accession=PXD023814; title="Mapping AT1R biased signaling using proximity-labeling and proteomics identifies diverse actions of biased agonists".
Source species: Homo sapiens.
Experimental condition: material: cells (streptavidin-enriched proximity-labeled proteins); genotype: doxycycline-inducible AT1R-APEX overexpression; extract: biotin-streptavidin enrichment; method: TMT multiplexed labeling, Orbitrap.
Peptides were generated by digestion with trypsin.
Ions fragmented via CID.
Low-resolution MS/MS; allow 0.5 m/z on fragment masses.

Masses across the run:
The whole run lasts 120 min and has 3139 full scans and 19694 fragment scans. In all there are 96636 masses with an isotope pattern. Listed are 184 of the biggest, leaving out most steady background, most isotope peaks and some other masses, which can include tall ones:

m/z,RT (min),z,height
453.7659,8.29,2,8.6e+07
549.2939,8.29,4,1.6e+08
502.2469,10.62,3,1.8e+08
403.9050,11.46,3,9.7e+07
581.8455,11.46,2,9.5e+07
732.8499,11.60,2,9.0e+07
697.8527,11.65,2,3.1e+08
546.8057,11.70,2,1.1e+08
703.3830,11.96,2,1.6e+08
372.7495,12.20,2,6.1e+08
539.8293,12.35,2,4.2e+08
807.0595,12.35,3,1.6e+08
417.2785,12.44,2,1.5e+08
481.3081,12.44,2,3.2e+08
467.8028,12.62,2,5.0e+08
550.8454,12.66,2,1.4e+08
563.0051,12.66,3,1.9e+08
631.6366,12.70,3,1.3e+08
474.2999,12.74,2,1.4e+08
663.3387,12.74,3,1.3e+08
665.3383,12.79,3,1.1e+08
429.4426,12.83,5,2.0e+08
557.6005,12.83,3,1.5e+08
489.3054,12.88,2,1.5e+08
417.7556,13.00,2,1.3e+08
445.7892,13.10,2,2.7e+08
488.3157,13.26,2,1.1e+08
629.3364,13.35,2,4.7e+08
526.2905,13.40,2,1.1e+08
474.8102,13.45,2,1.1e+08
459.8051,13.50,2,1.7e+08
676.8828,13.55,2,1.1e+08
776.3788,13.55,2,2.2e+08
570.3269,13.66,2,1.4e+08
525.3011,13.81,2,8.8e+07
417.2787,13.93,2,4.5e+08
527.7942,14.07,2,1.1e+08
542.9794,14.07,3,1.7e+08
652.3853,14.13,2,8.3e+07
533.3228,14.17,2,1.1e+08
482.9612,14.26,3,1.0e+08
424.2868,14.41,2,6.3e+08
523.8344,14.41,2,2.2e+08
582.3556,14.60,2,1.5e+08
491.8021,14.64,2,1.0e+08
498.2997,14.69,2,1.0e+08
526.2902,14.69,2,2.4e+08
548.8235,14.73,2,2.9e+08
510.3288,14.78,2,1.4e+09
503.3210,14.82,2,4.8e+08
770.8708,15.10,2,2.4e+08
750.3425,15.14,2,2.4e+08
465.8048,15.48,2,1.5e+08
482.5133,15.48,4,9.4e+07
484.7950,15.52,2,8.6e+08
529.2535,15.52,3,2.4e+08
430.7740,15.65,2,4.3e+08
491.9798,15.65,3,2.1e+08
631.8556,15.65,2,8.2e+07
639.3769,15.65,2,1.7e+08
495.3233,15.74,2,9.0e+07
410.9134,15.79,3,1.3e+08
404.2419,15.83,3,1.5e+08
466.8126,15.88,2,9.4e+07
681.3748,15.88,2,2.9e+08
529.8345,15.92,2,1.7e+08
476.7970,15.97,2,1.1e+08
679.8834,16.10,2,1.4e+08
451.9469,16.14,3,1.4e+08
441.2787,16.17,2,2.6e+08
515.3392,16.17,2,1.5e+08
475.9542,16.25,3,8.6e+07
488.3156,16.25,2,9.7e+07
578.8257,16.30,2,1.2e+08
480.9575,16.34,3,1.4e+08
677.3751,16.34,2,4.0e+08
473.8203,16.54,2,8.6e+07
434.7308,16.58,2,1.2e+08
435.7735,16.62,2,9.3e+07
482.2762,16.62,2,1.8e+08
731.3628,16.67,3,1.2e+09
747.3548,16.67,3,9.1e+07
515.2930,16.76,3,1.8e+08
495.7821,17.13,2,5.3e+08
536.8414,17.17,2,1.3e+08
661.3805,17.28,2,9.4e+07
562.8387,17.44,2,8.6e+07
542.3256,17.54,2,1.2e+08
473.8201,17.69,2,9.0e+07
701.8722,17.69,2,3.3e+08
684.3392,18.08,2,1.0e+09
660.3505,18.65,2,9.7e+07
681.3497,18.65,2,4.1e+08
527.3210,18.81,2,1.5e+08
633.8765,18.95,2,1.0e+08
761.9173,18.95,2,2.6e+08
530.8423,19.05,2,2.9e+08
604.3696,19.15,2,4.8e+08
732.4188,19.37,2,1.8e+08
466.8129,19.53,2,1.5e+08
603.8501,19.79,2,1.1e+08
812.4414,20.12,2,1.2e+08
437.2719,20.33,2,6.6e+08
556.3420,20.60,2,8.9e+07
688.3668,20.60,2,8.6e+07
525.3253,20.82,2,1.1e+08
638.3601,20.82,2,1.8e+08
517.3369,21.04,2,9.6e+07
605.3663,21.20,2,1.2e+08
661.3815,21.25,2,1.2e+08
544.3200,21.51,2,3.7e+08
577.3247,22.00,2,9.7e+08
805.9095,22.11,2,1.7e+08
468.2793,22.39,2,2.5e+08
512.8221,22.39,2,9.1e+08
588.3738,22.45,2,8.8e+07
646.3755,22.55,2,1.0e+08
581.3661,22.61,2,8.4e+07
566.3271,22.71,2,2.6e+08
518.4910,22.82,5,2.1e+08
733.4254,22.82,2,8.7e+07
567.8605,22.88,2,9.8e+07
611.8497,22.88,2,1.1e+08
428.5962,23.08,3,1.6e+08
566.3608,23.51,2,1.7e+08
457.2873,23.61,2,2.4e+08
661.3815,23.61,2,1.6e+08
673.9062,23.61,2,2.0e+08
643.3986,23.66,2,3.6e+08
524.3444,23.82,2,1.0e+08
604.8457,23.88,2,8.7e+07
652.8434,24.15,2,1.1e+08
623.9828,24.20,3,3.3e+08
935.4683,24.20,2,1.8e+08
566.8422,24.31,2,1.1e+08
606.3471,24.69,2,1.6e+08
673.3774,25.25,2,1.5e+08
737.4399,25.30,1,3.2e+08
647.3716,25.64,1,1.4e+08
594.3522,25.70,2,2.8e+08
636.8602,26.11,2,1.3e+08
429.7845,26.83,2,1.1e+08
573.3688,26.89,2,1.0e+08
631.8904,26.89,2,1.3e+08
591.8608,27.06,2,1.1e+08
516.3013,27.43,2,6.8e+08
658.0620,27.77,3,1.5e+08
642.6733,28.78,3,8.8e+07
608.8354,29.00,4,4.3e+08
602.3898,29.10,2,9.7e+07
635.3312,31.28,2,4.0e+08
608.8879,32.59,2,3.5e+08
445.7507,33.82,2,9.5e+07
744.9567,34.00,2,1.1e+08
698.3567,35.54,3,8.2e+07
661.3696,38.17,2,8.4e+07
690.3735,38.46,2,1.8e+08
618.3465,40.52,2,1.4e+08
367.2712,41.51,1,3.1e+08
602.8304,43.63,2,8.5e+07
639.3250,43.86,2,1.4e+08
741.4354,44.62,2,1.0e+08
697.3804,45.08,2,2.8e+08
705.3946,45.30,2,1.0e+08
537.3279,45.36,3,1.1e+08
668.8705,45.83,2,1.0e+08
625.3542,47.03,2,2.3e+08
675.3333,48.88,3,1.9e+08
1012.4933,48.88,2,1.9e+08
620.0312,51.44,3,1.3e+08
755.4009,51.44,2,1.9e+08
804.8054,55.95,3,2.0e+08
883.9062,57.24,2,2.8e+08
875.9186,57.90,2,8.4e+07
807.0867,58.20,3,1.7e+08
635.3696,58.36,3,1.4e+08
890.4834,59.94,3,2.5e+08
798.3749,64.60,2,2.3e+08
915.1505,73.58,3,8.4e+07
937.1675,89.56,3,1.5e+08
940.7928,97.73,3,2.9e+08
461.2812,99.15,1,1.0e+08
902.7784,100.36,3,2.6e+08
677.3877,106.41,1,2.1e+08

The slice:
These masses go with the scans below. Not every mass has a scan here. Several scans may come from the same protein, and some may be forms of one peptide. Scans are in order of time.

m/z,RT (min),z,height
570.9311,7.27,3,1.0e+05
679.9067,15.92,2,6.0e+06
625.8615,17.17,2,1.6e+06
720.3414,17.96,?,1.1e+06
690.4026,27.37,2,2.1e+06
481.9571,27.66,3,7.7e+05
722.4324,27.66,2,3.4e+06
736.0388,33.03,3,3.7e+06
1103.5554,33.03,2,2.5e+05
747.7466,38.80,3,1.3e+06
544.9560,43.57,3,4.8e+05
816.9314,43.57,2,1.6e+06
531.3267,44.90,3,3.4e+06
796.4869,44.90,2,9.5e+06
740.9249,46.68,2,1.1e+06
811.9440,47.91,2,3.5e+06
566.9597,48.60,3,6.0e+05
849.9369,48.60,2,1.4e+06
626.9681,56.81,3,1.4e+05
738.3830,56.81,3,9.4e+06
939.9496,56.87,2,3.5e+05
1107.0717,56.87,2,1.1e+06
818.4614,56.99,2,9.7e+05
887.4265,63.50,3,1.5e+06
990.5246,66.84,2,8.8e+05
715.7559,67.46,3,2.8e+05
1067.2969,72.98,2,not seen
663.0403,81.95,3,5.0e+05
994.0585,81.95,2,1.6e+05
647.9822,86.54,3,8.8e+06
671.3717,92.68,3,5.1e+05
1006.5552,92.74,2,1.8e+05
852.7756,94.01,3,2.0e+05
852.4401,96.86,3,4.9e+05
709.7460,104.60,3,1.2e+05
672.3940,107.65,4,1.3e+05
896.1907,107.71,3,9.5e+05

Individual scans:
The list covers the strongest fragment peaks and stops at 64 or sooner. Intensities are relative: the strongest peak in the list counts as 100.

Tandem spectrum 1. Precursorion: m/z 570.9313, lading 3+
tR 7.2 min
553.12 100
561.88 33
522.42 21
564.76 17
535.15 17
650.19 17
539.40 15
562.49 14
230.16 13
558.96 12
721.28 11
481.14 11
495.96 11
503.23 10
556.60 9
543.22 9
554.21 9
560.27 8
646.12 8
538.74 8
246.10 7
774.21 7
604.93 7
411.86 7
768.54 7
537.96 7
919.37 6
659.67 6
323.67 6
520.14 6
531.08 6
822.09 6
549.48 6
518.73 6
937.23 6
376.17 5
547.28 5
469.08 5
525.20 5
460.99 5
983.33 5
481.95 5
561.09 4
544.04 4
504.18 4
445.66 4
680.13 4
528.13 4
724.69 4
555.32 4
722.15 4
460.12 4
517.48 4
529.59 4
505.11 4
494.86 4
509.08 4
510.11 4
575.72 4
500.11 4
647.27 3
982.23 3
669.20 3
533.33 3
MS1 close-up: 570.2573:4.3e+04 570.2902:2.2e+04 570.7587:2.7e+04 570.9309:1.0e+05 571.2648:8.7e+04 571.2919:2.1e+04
Peptide call: [TMT6plex]-DTEAQDTAM[Oxidation]EQAR, 99%
From: HAUS augmin-like complex subunit 5 (HAUS5, O94927)
Fragment annotation:
246.10	y2
495.96	b7^2+
503.23	y4
504.18	y4 isotope
522.42	b8-18^2+
533.33	y9^2+
547.28	a3
564.76	p-18^3+
646.12	b4
647.27	b4 isotope
650.19	y5
669.20	b10^2+
721.28	y6
722.15	y6 isotope
919.37	y8-18

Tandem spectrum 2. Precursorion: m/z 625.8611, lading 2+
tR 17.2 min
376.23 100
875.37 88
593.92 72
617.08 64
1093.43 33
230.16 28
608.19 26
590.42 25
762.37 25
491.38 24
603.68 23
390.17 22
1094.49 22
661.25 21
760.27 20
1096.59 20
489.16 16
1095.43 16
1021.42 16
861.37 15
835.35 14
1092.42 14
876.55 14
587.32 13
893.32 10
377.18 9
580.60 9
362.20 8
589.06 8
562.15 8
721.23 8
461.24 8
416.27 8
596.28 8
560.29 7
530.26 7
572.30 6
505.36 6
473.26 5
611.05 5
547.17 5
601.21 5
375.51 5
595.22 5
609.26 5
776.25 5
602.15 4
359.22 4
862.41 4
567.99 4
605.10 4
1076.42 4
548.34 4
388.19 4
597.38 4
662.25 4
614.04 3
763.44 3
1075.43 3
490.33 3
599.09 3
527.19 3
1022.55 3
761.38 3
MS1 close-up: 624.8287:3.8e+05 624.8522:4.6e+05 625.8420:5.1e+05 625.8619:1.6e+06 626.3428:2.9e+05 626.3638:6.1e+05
Peptide call: [TMT6plex]-C[Carbamidomethyl]VTAVDK[TMT6plex], 99%
From: Triple functional domain protein (TRIO, O75962)
Fragment annotation:
359.22	y1-17
362.20	a1
376.23	y1
377.18	y1 isotope
390.17	b1
461.24	a2
473.26	y2-18
489.16	b2
490.33	b2 isotope
491.38	y2
562.15	a3
590.42	y3 or b3
617.08	p-18^2+
661.25	y4 or b4
760.27	b5
761.38	b5 isotope
762.37	y5
763.44	y5 isotope
861.37	y6
862.41	y6 isotope
875.37	b6
876.55	b6 isotope

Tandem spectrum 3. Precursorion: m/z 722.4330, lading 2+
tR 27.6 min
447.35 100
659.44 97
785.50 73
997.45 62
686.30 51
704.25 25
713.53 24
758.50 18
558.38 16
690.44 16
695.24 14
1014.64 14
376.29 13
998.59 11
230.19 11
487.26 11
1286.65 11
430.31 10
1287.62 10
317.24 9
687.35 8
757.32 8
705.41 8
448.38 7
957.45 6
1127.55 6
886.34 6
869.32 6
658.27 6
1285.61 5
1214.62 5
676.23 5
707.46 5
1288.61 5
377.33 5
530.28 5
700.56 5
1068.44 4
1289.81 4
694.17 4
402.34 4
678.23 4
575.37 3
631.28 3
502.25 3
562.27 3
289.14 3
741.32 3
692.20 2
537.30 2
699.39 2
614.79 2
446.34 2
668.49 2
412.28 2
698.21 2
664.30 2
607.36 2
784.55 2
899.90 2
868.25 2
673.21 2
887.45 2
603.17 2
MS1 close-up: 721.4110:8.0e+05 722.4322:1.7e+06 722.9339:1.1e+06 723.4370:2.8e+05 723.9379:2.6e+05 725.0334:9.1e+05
Peptide call: [TMT6plex]-SLGAQVPDAK[TMT6plex], 99%
From: Dolichyl-diphosphooligosaccharide--protein glycosyltransferase subunit 2 (RPN2, P04844)
Fragment annotation:
289.14	a1
317.24	b1
376.29	y1
377.33	y1 isotope
402.34	a2
412.28	b2-18
430.31	b2
447.35	y2
448.38	y2 isotope
487.26	b3
558.38	b4
562.27	y3
659.44	y4
668.49	b5-18
686.30	b5
687.35	b5 isotope
713.53	p-18^2+
758.50	y5
785.50	b6
957.45	y7
997.45	b8
998.59	b8 isotope
1014.64	y8
1127.55	y9

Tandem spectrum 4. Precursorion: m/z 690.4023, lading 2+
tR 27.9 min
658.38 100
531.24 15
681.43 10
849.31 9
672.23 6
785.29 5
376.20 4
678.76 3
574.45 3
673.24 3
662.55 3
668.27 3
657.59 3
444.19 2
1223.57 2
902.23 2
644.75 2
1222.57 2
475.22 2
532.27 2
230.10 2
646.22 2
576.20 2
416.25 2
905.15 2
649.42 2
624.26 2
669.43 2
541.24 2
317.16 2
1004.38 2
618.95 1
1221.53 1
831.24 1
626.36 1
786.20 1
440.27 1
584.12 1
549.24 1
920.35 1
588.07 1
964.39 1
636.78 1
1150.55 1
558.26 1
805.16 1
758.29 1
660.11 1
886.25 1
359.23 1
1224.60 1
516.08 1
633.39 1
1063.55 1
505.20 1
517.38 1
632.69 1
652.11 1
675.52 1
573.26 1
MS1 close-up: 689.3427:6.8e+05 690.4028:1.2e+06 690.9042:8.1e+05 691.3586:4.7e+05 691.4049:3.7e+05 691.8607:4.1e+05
Peptide call: [TMT6plex]-SVDGGLM[Oxidation]VK[TMT6plex], 99%
From: Afadin (AFDN, P55196)
Fragment annotation:
376.20	y1
475.22	y2
531.24	b3
681.43	p-18^2+
849.31	y6

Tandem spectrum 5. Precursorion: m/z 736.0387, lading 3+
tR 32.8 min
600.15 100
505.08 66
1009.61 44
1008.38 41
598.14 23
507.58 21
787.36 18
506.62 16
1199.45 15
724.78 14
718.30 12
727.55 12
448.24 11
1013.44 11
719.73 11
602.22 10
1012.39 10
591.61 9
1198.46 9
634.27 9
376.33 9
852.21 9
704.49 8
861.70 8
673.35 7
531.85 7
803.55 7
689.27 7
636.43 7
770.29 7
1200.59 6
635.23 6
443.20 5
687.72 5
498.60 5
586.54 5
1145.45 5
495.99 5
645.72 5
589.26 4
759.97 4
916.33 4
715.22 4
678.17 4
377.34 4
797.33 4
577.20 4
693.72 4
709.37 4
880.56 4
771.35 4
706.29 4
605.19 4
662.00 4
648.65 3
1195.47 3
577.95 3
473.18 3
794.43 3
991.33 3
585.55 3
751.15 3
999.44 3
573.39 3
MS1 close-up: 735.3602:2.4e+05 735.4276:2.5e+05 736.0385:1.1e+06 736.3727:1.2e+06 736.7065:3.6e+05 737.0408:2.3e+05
Peptide call: [TMT6plex]-M[Oxidation]APPQNQWPNYEEK[TMT6plex], 99%
From: Afadin (AFDN, P55196)
Fragment annotation:
376.33	y1
448.24	b2
505.08	y2
506.62	b7^2+
598.14	y7^2+
600.15	b8^2+
634.27	y3
770.29	b5
771.35	b5 isotope
787.36	b11^2+
797.33	y4
1008.38	y6
1012.39	b7
1198.46	b8

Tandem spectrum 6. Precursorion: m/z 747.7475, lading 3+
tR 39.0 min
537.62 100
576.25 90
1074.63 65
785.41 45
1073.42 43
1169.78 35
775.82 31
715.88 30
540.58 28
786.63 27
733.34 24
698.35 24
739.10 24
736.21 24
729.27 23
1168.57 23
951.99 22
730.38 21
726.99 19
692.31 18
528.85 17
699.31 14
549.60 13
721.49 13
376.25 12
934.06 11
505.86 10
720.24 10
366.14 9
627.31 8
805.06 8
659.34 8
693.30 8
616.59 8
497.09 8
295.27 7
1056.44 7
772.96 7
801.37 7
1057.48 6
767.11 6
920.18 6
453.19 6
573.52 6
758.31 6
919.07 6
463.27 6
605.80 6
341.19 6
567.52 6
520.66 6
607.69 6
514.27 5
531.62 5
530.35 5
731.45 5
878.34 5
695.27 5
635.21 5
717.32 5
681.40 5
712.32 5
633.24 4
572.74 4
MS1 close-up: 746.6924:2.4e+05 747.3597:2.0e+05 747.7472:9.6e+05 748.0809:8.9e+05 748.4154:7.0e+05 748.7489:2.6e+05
Peptide call: [TMT6plex]-NGILASPQSAPGNLDNSK[TMT6plex], 99%
From: a variant or close relative of Sodium bicarbonate cotransporter 3 (SLC4A7, Q9Y6M7)
Fragment annotation:
376.25	y1
463.27	y2
505.86	b8^2+
514.27	b3
537.62	y8^2+
549.60	b9^2+
572.74	y9^2+
576.25	b10-18^2+
627.31	b4
633.24	b11^2+
681.40	b5-17
692.31	y4
693.30	y4 isotope
698.35	b5
699.31	b5 isotope
729.27	y12^2+
775.82	b14^2+
785.41	b6
1073.42	y8
1168.57	b10

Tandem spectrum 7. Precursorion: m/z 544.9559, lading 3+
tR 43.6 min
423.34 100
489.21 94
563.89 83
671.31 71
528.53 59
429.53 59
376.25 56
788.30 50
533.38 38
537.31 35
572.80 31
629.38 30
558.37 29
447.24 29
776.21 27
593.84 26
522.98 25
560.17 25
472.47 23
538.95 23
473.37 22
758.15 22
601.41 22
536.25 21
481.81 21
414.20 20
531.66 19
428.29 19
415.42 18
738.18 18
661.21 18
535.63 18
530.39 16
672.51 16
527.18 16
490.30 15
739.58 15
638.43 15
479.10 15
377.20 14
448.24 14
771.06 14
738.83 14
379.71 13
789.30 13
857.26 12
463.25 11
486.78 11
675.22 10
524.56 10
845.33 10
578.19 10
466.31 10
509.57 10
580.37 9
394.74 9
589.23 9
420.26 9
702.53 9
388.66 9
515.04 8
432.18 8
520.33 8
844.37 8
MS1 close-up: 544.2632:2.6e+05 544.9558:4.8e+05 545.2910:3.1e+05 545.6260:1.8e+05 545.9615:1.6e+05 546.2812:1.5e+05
Peptide call: [TMT6plex]-SLQLWDTAGQER, 99%
From: Ras-related protein Rab-34 (RAB34, Q9BZG1)
Fragment annotation:
388.66	y7^2+
432.18	y3
481.81	y8^2+
486.78	b6^2+
489.21	y4
490.30	y4 isotope
537.31	b7^2+
560.17	y5
563.89	b8-18^2+
572.80	b8^2+
601.41	b9^2+
661.21	y6
671.31	b4
776.21	y7

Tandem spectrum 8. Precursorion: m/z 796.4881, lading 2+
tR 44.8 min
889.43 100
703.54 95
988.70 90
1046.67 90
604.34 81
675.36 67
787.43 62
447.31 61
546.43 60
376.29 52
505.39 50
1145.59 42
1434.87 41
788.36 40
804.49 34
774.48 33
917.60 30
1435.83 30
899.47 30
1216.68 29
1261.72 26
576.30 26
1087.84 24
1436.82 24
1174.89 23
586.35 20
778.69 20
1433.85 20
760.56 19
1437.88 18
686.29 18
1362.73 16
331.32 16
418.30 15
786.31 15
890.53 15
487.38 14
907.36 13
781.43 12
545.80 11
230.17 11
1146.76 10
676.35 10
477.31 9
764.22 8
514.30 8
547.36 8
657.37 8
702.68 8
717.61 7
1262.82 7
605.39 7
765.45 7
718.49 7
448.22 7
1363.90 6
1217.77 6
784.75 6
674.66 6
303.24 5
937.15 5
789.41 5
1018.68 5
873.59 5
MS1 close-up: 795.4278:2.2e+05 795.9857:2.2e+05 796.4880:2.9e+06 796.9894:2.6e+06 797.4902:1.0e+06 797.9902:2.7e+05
Peptide call: [TMT6plex]-TSSVVTLEVAK[TMT6plex], 99%
From: Afadin (AFDN, P55196)
Fragment annotation:
303.24	a1
331.32	b1
376.29	y1
418.30	b2
447.31	y2
448.22	y2 isotope
477.31	a3
487.38	b3-18
505.39	b3
546.43	y3
547.36	y3 isotope
576.30	a4
586.35	b4-18
604.34	b4
605.39	b4 isotope
657.37	y4-18
675.36	y4
676.35	y4 isotope
703.54	b5
786.31	b6-18
787.43	p-18^2+
804.49	b6
889.43	y6
890.53	y6 isotope
899.47	b7-18
917.60	b7
988.70	y7
1018.68	a8
1046.67	b8
1087.84	y8
1145.59	b9
1146.76	b9 isotope
1174.89	y9
1216.68	b10
1217.77	b10 isotope
1261.72	y10
1262.82	y10 isotope

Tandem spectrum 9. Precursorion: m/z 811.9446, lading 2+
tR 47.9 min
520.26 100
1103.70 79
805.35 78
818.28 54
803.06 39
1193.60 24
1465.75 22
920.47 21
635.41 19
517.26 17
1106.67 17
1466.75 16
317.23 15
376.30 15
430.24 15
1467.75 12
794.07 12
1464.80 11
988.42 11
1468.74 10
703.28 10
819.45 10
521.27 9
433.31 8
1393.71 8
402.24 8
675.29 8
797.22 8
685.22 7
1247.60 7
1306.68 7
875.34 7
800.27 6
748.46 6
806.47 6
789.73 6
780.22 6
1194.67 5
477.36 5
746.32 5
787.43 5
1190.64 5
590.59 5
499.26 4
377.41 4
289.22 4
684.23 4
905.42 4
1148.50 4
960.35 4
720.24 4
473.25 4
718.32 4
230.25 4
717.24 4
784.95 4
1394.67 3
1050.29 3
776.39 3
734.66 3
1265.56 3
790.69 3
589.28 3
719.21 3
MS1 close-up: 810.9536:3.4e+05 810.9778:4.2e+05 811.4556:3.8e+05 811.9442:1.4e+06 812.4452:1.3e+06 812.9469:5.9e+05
Peptide call: [TMT6plex]-C[Carbamidomethyl]SLLDGISDGK[TMT6plex], 45%; [TMT6plex]-C[Carbamidomethyl]SLLGDISDGK[TMT6plex], 20%; [TMT6plex]-C[Carbamidomethyl]SLLGDIDSGK[TMT6plex], 5%
Fragment annotation under the best match:
376.30	y1
377.41	y1 isotope
433.31	y2
477.36	b2
517.26	y8^2+
635.41	y4
675.29	a4
685.22	b4-18
703.28	b4
748.46	y5
787.43	y6-18
800.27	b5-18
803.06	p-18^2+
805.35	y6
806.47	y6 isotope
818.28	b5
819.45	b5 isotope
875.34	b6
920.47	y7
988.42	b7
1190.64	b9
1247.60	b10

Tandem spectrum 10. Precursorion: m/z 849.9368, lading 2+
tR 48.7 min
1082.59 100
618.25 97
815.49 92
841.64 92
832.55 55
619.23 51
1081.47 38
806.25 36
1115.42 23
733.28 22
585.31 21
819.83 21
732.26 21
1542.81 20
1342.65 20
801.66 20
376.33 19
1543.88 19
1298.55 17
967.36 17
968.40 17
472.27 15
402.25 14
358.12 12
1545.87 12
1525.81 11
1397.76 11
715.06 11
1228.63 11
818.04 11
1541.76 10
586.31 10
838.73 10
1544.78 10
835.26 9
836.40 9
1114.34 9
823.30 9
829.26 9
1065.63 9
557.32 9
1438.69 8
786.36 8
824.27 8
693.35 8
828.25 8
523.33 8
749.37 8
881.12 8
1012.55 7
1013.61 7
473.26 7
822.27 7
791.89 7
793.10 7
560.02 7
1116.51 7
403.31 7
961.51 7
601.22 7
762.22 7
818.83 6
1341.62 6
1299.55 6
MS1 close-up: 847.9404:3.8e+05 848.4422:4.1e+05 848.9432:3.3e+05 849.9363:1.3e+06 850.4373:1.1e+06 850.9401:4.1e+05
Peptide call: [TMT6plex]-QNLFSFDSEVQR, 99%
From: Dedicator of cytokinesis protein 11 (DOCK11, Q5JSL3)
Fragment annotation:
358.12	b1
402.25	y3
472.27	b2
557.32	a3
585.31	b3
586.31	b3 isotope
601.22	y5-17
618.25	y5
619.23	y5 isotope
732.26	b4
733.28	y6
967.36	y8
1081.47	b7
1114.34	y9
1341.62	y11

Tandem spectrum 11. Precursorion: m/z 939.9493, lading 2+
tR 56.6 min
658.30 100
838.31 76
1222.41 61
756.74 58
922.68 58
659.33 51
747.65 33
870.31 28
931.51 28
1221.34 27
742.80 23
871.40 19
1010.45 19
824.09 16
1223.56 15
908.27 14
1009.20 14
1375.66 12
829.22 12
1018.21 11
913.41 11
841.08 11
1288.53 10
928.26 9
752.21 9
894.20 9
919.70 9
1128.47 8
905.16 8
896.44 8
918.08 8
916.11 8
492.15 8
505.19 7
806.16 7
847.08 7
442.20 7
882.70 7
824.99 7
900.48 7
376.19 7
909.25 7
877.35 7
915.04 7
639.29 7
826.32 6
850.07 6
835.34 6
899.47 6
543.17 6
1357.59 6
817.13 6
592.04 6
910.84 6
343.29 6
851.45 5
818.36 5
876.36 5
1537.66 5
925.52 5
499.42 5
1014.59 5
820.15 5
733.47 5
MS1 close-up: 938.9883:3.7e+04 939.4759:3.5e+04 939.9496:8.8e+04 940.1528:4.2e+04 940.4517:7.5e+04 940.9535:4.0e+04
Peptide call: [TMT6plex]-LVTDPDSGLC[Carbamidomethyl]SHYW, 99%
From: Afadin (AFDN, P55196)
Fragment annotation:
343.29	b1
442.20	b2
505.19	y3
543.17	b3
592.04	y4
658.30	b4
659.33	b4 isotope
752.21	y5
756.74	b12^2+
838.31	b13^2+
870.31	b6
871.40	b6 isotope
922.68	y7
1009.20	y8
1014.59	b8
1221.34	y10

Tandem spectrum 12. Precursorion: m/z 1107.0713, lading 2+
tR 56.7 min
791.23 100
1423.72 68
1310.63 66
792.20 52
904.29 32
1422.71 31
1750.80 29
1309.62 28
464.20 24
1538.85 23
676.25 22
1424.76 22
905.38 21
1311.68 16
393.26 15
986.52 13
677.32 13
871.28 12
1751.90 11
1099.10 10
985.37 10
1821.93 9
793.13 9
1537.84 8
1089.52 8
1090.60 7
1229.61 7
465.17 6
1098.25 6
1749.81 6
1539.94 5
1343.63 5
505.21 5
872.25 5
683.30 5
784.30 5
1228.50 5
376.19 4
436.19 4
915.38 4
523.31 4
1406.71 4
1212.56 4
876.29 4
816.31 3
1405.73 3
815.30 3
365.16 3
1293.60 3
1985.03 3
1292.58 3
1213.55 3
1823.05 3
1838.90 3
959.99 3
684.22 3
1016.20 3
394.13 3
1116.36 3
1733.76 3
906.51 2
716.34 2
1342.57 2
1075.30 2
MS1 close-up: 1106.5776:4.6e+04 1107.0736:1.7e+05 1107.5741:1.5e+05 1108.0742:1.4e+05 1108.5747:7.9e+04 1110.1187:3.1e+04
Peptide call: [TMT6plex]-YAPDDIPNINSTC[Carbamidomethyl]FK[TMT6plex], 99%
From: Afadin (AFDN, P55196)
Fragment annotation:
365.16	a1
376.19	y1
393.26	b1
394.13	b1 isotope
436.19	a2
464.20	b2
465.17	b2 isotope
505.21	y2-18
523.31	y2
676.25	b4
677.32	b4 isotope
683.30	y3
784.30	y4
791.23	b5
792.20	b5 isotope
871.28	y5
872.25	y5 isotope
876.29	a6
904.29	b6
905.38	b6 isotope
985.37	y6
1212.56	y8
1213.55	y8 isotope
1228.50	b9
1292.58	y9-17
1309.62	y9
1342.57	b10
1405.73	y10-17
1406.71	y10-17 isotope
1422.71	y10
1537.84	y11
1749.81	y13

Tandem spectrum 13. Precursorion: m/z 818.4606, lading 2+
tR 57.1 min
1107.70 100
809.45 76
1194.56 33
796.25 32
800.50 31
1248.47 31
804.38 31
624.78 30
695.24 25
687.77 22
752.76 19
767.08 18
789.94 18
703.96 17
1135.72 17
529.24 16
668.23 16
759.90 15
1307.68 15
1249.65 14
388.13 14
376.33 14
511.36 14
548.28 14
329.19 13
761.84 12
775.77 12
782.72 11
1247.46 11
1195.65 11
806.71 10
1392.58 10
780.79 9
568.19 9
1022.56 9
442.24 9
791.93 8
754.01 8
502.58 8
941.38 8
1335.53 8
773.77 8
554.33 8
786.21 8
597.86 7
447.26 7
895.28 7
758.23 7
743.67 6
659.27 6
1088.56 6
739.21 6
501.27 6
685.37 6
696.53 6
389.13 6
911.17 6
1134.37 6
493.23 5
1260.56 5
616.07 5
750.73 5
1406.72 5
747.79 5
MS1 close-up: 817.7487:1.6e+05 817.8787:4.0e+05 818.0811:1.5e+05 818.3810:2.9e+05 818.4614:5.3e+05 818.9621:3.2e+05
Peptide call: TQVLSPDSLFTAK[TMT6plex], 99%
From: Afadin (AFDN, P55196)
Fragment annotation:
329.19	b3
376.33	y1
442.24	b4
447.26	y2
501.27	a5
511.36	b5-18
529.24	b5
548.28	y3
554.33	y8^2+
597.86	y9^2+
695.24	y4
703.96	y11^2+
809.45	p-18^2+
941.38	b9
1088.56	b10
1107.70	y8
1194.56	y9
1195.65	y9 isotope
1260.56	b12
1307.68	y10
1406.72	y11

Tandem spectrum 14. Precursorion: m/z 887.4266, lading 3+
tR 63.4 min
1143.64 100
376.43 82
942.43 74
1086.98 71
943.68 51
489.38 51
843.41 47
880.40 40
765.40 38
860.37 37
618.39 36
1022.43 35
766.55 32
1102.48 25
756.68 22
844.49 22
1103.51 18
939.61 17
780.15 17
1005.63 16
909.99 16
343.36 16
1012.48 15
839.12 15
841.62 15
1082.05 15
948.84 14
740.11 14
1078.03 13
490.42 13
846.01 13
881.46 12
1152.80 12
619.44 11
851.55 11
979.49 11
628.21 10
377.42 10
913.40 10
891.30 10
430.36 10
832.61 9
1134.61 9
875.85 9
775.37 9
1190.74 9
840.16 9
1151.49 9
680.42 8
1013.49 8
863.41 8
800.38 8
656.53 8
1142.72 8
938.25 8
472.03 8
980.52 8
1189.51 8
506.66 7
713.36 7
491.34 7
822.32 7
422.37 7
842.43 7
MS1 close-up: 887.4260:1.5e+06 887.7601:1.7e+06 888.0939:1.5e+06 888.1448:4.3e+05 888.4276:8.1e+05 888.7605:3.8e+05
Peptide call: [TMT6plex]-ISGPC[Carbamidomethyl]VVC[Carbamidomethyl]SC[Carbamidomethyl]C[Carbamidomethyl]GDVDFEIK[TMT6plex], 99%
From: Phospholipid scramblase 1 (PLSCR1, O15162)
Fragment annotation:
343.36	b1
376.43	y1
377.42	y1 isotope
422.37	b6^2+
430.36	b2
489.38	y2
490.42	y2 isotope
618.39	y3
619.44	y3 isotope
656.53	y9^2+
765.40	y4
780.15	y11^2+
841.62	b13^2+
843.41	b6
844.49	b6 isotope
860.37	y12^2+
863.41	y5-17
880.40	y5
881.46	y5 isotope
891.30	b14^2+
942.43	b7
948.84	b15^2+
979.49	y6
980.52	y6 isotope
1022.43	b16^2+
1102.48	b8
1103.51	b8 isotope
1151.49	y8
1189.51	b9

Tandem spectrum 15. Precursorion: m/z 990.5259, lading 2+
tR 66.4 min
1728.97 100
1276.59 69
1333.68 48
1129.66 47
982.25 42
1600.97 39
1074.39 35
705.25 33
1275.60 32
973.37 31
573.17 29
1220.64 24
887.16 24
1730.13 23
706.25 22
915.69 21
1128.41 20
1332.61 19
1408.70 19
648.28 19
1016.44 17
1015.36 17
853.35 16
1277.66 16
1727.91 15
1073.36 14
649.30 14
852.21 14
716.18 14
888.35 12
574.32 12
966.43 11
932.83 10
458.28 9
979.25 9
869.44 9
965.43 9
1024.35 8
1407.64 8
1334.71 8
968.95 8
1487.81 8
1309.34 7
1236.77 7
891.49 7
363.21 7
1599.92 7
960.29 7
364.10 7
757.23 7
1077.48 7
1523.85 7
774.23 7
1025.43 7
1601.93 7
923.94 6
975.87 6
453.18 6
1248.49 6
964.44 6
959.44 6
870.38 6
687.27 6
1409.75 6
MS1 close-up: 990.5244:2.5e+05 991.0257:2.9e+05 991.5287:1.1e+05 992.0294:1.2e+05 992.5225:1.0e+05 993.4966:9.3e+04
Peptide call: [TMT6plex]-LDDNSIQLFGPGIQPH, 99%
From: Afadin (AFDN, P55196)
Fragment annotation:
363.21	y3-18
458.28	b2
573.17	b3
574.32	b3 isotope
648.28	y6
705.25	y7
757.23	b5-17
774.23	b5
852.21	y8
869.44	b6-18
965.43	y9
982.25	p-17^2+
1015.36	b7
1128.41	b8
1275.60	b9
1276.59	y12-17
1277.66	y12-17 isotope
1332.61	b10
1407.64	y13
1599.92	b13
1727.91	b14

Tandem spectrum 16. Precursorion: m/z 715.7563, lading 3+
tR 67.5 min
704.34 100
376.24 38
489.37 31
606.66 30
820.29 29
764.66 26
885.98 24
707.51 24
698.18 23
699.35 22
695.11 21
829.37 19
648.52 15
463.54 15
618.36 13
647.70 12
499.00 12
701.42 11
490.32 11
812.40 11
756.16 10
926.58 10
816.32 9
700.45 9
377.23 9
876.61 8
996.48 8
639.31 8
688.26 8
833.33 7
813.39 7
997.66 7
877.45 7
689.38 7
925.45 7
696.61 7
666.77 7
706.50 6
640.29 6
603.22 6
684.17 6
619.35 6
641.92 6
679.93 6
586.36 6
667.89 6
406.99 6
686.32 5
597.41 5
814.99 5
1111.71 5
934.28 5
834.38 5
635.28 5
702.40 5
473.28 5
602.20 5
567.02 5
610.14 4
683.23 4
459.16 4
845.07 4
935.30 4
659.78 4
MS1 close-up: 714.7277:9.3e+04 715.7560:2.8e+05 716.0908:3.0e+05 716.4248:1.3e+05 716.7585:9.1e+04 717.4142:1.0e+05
Peptide call: [TMT6plex]-NEIIILANTTNTELK[TMT6plex], 99%
From: Twinfilin-1 (TWF1, Q12792)
Fragment annotation:
376.24	y1
377.23	y1 isotope
473.28	b2
489.37	y2
490.32	y2 isotope
499.00	b7^2+
586.36	b3
606.66	b9^2+
618.36	y3
619.35	y3 isotope
701.42	y4-18
764.66	b12^2+
812.40	b5
813.39	b5 isotope
829.37	b13^2+
876.61	b14-18^2+
885.98	b14^2+

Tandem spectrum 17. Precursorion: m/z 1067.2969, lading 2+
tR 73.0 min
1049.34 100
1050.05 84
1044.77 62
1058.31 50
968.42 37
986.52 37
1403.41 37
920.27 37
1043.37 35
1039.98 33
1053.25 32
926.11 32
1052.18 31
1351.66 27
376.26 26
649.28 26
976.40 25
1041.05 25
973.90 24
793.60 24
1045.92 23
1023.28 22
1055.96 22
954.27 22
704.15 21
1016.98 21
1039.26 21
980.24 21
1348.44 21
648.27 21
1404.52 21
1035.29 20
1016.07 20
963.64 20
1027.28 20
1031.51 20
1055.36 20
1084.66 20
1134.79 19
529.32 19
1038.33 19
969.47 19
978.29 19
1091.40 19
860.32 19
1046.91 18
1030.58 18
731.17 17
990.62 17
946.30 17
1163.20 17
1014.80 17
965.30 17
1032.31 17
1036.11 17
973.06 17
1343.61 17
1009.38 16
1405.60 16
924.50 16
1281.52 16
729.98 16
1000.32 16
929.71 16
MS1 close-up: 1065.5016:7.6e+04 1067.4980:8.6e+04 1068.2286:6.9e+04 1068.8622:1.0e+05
Peptide call: none found

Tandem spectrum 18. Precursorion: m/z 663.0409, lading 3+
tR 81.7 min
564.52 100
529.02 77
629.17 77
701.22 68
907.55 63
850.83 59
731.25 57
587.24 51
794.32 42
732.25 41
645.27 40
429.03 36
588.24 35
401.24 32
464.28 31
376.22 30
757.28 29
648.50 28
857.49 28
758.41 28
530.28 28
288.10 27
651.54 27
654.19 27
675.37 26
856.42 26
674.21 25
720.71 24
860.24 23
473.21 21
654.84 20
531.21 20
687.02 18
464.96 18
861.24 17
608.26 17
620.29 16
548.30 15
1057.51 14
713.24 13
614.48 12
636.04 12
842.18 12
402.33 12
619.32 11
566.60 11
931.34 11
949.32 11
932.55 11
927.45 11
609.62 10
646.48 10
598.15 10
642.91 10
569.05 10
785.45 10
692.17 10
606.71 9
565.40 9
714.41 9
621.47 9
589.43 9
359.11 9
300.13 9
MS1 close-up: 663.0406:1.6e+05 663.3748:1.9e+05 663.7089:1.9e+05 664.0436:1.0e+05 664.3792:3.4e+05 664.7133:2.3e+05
Peptide call: [TMT6plex]-AFPLVVAEAEGSGELLR, 99%
From: Transmembrane protein 132E (TMEM132E, Q6IEE7)
Fragment annotation:
288.10	y2
401.24	y3
402.33	y3 isotope
529.02	b8^2+
530.28	y4
564.52	b9^2+
587.24	y5
629.17	b10^2+
674.21	y6
701.22	b12^2+
731.25	y7
794.32	b14^2+
850.83	b15^2+
856.42	b6
927.45	b7
931.34	y9

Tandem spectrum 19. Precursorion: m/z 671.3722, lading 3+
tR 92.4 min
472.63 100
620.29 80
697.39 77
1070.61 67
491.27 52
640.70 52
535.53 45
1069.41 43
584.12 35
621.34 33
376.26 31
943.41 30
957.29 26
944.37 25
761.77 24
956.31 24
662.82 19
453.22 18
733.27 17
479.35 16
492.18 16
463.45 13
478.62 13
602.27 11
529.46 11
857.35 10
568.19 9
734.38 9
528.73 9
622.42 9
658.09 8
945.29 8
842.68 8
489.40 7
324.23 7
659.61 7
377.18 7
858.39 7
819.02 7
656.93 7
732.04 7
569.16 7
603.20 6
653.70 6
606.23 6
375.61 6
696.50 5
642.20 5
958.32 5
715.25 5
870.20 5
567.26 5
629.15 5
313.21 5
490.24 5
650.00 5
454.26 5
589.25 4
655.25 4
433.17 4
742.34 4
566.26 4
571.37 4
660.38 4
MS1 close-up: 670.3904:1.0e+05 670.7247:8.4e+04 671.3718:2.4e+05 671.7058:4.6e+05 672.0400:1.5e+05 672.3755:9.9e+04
Peptide call: [TMT6plex]-DYDSFVLPLLEDK[TMT6plex], 99%
From: Twinfilin-1 (TWF1, Q12792)
Fragment annotation:
376.26	y1
377.18	y1 isotope
472.63	y6^2+
478.62	b6^2+
491.27	y2
492.18	y2 isotope
528.73	y7^2+
535.53	b7^2+
584.12	b8^2+
602.27	y3-18
620.29	y3
621.34	y3 isotope
640.70	b9^2+
715.25	y4-18
733.27	y4
734.38	y4 isotope
761.77	b11^2+
857.35	b5
858.39	b5 isotope
943.41	y6
956.31	b6
1069.41	b7

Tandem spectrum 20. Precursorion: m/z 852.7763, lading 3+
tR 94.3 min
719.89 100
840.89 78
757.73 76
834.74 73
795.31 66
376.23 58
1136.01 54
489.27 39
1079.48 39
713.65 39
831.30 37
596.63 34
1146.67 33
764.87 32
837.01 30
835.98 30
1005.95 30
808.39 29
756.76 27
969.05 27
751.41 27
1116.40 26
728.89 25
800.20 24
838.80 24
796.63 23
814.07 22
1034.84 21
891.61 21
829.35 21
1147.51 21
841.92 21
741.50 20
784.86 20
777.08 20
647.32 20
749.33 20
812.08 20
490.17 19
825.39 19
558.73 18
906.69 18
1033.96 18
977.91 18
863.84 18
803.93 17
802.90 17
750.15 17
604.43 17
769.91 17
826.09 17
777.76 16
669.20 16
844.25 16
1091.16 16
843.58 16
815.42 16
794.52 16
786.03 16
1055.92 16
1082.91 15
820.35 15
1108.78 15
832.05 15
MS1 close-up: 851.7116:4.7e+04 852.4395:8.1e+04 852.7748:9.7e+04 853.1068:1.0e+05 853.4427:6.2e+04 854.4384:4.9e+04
Peptide call: no reliable match

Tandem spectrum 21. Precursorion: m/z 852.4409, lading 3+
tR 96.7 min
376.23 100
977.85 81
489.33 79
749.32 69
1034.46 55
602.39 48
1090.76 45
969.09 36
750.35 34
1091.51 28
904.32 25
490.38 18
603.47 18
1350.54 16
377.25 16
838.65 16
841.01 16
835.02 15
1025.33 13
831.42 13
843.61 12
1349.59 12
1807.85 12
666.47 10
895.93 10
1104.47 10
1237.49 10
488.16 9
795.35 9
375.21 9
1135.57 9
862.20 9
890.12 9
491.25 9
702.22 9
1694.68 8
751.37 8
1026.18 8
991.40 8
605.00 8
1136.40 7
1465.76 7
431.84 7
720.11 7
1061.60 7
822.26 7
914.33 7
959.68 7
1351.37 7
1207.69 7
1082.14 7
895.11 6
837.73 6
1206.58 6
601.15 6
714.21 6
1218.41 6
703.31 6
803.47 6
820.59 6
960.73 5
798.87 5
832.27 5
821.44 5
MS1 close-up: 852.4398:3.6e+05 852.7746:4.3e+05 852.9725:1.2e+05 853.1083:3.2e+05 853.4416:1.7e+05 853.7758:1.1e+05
Peptide call: [TMT6plex]-Q[Deamidated]MVDMLVESSNNVEM[Oxidation]ILK[TMT6plex], 40%
From: Ryanodine receptor 2 (RYR2, Q92736), if the peptide is right
Fragment annotation:
375.21	y4^2+
376.23	y1
377.25	y1 isotope
489.33	y2
490.38	y2 isotope
602.39	y3
603.47	y3 isotope
749.32	y4
750.35	y4 isotope
795.35	y12-18^2+
895.11	b14-18^2+
904.32	b14^2+
959.68	y6-18
960.73	y6-18 isotope
977.85	b15^2+
1034.46	b16^2+
1090.76	b17^2+
1350.54	b10
1351.37	b10 isotope

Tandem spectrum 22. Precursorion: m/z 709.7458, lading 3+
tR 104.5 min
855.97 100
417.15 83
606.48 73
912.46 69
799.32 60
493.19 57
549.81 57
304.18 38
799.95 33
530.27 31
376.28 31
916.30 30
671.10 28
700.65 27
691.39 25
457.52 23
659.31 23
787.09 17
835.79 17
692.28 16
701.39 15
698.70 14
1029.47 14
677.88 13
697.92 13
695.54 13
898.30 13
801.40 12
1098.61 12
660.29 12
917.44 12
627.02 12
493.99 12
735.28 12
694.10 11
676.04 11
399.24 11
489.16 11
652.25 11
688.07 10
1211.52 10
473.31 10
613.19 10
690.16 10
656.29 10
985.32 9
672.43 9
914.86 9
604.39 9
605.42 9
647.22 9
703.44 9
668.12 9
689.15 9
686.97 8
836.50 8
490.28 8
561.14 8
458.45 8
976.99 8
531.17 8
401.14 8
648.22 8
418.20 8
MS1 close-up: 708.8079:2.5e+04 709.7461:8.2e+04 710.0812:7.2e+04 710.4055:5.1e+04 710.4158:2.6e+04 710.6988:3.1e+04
Peptide call: [TMT6plex]-TSQAALLALLEQELIER, 99%
From: Serine/threonine-protein phosphatase 4 regulatory subunit 1 (PPP4R1, Q8TF05)
Fragment annotation:
304.18	y2
417.15	y3
418.20	b2
493.19	b8^2+
530.27	y4
531.17	y4 isotope
549.81	b9^2+
606.48	b10^2+
659.31	y5
660.29	y5 isotope
671.10	b11^2+
799.32	b13^2+
801.40	b6
855.97	b14^2+ or y15^2+
912.46	b15^2+
916.30	y7
917.44	y7 isotope
976.99	b16^2+
1029.47	y8
1098.61	b9

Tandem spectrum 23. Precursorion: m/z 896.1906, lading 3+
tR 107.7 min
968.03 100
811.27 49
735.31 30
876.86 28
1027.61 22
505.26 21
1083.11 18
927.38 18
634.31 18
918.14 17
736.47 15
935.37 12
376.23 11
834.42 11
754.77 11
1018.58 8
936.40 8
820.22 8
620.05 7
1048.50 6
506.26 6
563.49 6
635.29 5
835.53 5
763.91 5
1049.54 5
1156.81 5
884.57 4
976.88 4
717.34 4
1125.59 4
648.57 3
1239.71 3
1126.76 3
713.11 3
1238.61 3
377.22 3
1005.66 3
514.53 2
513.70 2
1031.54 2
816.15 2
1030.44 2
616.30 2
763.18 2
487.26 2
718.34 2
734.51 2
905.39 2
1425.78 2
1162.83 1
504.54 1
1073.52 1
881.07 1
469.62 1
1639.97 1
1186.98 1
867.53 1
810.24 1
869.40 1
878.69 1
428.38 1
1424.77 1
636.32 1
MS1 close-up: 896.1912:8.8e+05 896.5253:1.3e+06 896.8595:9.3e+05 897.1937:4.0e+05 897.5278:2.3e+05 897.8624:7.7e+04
Peptide call: [TMT6plex]-VVSPLTEAVLGETLLTVTEEK[TMT6plex], 99%
From: Transmembrane protein 132E (TMEM132E, Q6IEE7)
Fragment annotation:
376.23	y1
377.22	y1 isotope
505.26	y2
506.26	y2 isotope
620.05	b10^2+
634.31	y3
635.29	y3 isotope
648.57	b11^2+
713.11	b12^2+
717.34	y4-18
718.34	y4-18 isotope
735.31	y4
736.47	y4 isotope
754.77	b13-18^2+ or b13-17^2+
763.91	b13^2+
811.27	b14-18^2+
820.22	b14^2+
834.42	y5
835.53	y5 isotope
876.86	b15^2+
918.14	b16-18^2+
927.38	b16^2+
935.37	y6
936.40	y6 isotope
968.03	b17-18^2+
1018.58	b18-18^2+ or b18-17^2+
1031.54	y7-17
1048.50	y7
1049.54	y7 isotope
1083.11	b19-18^2+ or b19-17^2+
1125.59	b9
1126.76	b9 isotope
1238.61	b10
1424.77	b12

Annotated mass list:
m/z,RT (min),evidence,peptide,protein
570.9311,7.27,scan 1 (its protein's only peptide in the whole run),[TMT6plex]-DTEAQDTAM[Oxidation]EQAR,HAUS5 (rests on one peptide)
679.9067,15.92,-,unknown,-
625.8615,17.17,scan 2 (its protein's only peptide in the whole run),[TMT6plex]-C[Carbamidomethyl]VTAVDK[TMT6plex],TRIO (rests on one peptide)
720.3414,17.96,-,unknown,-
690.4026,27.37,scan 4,[TMT6plex]-SVDGGLM[Oxidation]VK[TMT6plex],AFDN
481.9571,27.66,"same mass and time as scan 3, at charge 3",[TMT6plex]-SLGAQVPDAK[TMT6plex],RPN2
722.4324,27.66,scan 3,[TMT6plex]-SLGAQVPDAK[TMT6plex],RPN2
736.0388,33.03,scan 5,[TMT6plex]-M[Oxidation]APPQNQWPNYEEK[TMT6plex],AFDN
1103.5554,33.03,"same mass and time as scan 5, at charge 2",[TMT6plex]-M[Oxidation]APPQNQWPNYEEK[TMT6plex],AFDN
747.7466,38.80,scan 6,[TMT6plex]-NGILASPQSAPGNLDNSK[TMT6plex],a variant or close relative of SLC4A7
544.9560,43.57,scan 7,[TMT6plex]-SLQLWDTAGQER,RAB34
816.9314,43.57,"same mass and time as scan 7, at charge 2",[TMT6plex]-SLQLWDTAGQER,RAB34
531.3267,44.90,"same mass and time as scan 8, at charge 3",[TMT6plex]-TSSVVTLEVAK[TMT6plex],AFDN
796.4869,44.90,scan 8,[TMT6plex]-TSSVVTLEVAK[TMT6plex],AFDN
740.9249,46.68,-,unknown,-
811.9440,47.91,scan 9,[TMT6plex]-C[Carbamidomethyl]SLLDGISDGK[TMT6plex] (only a guess),-
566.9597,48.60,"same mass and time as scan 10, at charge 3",[TMT6plex]-QNLFSFDSEVQR,DOCK11
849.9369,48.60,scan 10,[TMT6plex]-QNLFSFDSEVQR,DOCK11
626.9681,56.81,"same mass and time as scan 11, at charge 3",[TMT6plex]-LVTDPDSGLC[Carbamidomethyl]SHYW,AFDN
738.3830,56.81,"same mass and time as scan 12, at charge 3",[TMT6plex]-YAPDDIPNINSTC[Carbamidomethyl]FK[TMT6plex],AFDN
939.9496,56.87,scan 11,[TMT6plex]-LVTDPDSGLC[Carbamidomethyl]SHYW,AFDN
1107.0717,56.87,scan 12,[TMT6plex]-YAPDDIPNINSTC[Carbamidomethyl]FK[TMT6plex],AFDN
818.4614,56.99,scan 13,TQVLSPDSLFTAK[TMT6plex],AFDN
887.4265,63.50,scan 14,[TMT6plex]-ISGPC[Carbamidomethyl]VVC[Carbamidomethyl]SC[Carbamidomethyl]C[Carbamidomethyl]GDVDFEIK[TMT6plex],PLSCR1
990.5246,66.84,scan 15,[TMT6plex]-LDDNSIQLFGPGIQPH,AFDN
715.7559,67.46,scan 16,[TMT6plex]-NEIIILANTTNTELK[TMT6plex],TWF1
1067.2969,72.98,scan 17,unknown,-
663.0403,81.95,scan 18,[TMT6plex]-AFPLVVAEAEGSGELLR,TMEM132E
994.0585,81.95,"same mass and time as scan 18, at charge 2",[TMT6plex]-AFPLVVAEAEGSGELLR,TMEM132E
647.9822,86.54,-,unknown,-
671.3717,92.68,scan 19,[TMT6plex]-DYDSFVLPLLEDK[TMT6plex],TWF1
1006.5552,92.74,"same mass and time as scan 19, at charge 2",[TMT6plex]-DYDSFVLPLLEDK[TMT6plex],TWF1
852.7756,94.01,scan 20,unknown,-
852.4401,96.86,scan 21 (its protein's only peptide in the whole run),[TMT6plex]-Q[Deamidated]MVDMLVESSNNVEM[Oxidation]ILK[TMT6plex] (only a guess),"RYR2, if the peptide is right (rests on one peptide)"
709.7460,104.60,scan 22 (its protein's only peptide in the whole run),[TMT6plex]-TSQAALLALLEQELIER,PPP4R1 (rests on one peptide)
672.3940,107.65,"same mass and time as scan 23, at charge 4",[TMT6plex]-VVSPLTEAVLGETLLTVTEEK[TMT6plex],TMEM132E
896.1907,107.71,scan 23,[TMT6plex]-VVSPLTEAVLGETLLTVTEEK[TMT6plex],TMEM132E

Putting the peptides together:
- Scans 4, 5, 8, 11, 12, 13 and 15: 7 peptides of Afadin (AFDN, P55196). These scans cover residues 433-448, 512-520, 802-815, 858-872, 1081-1091, 1242-1255 and 1717-1729 of its 1824 residues.
- Scans 16 and 19: 2 peptides of Twinfilin-1 (TWF1, Q12792). These scans cover residues 52-64 and 209-223 of its 350 residues.
- Scans 18 and 23: 2 peptides of Transmembrane protein 132E (TMEM132E, Q6IEE7). These scans cover residues 660-680 and 768-784 of its 1074 residues.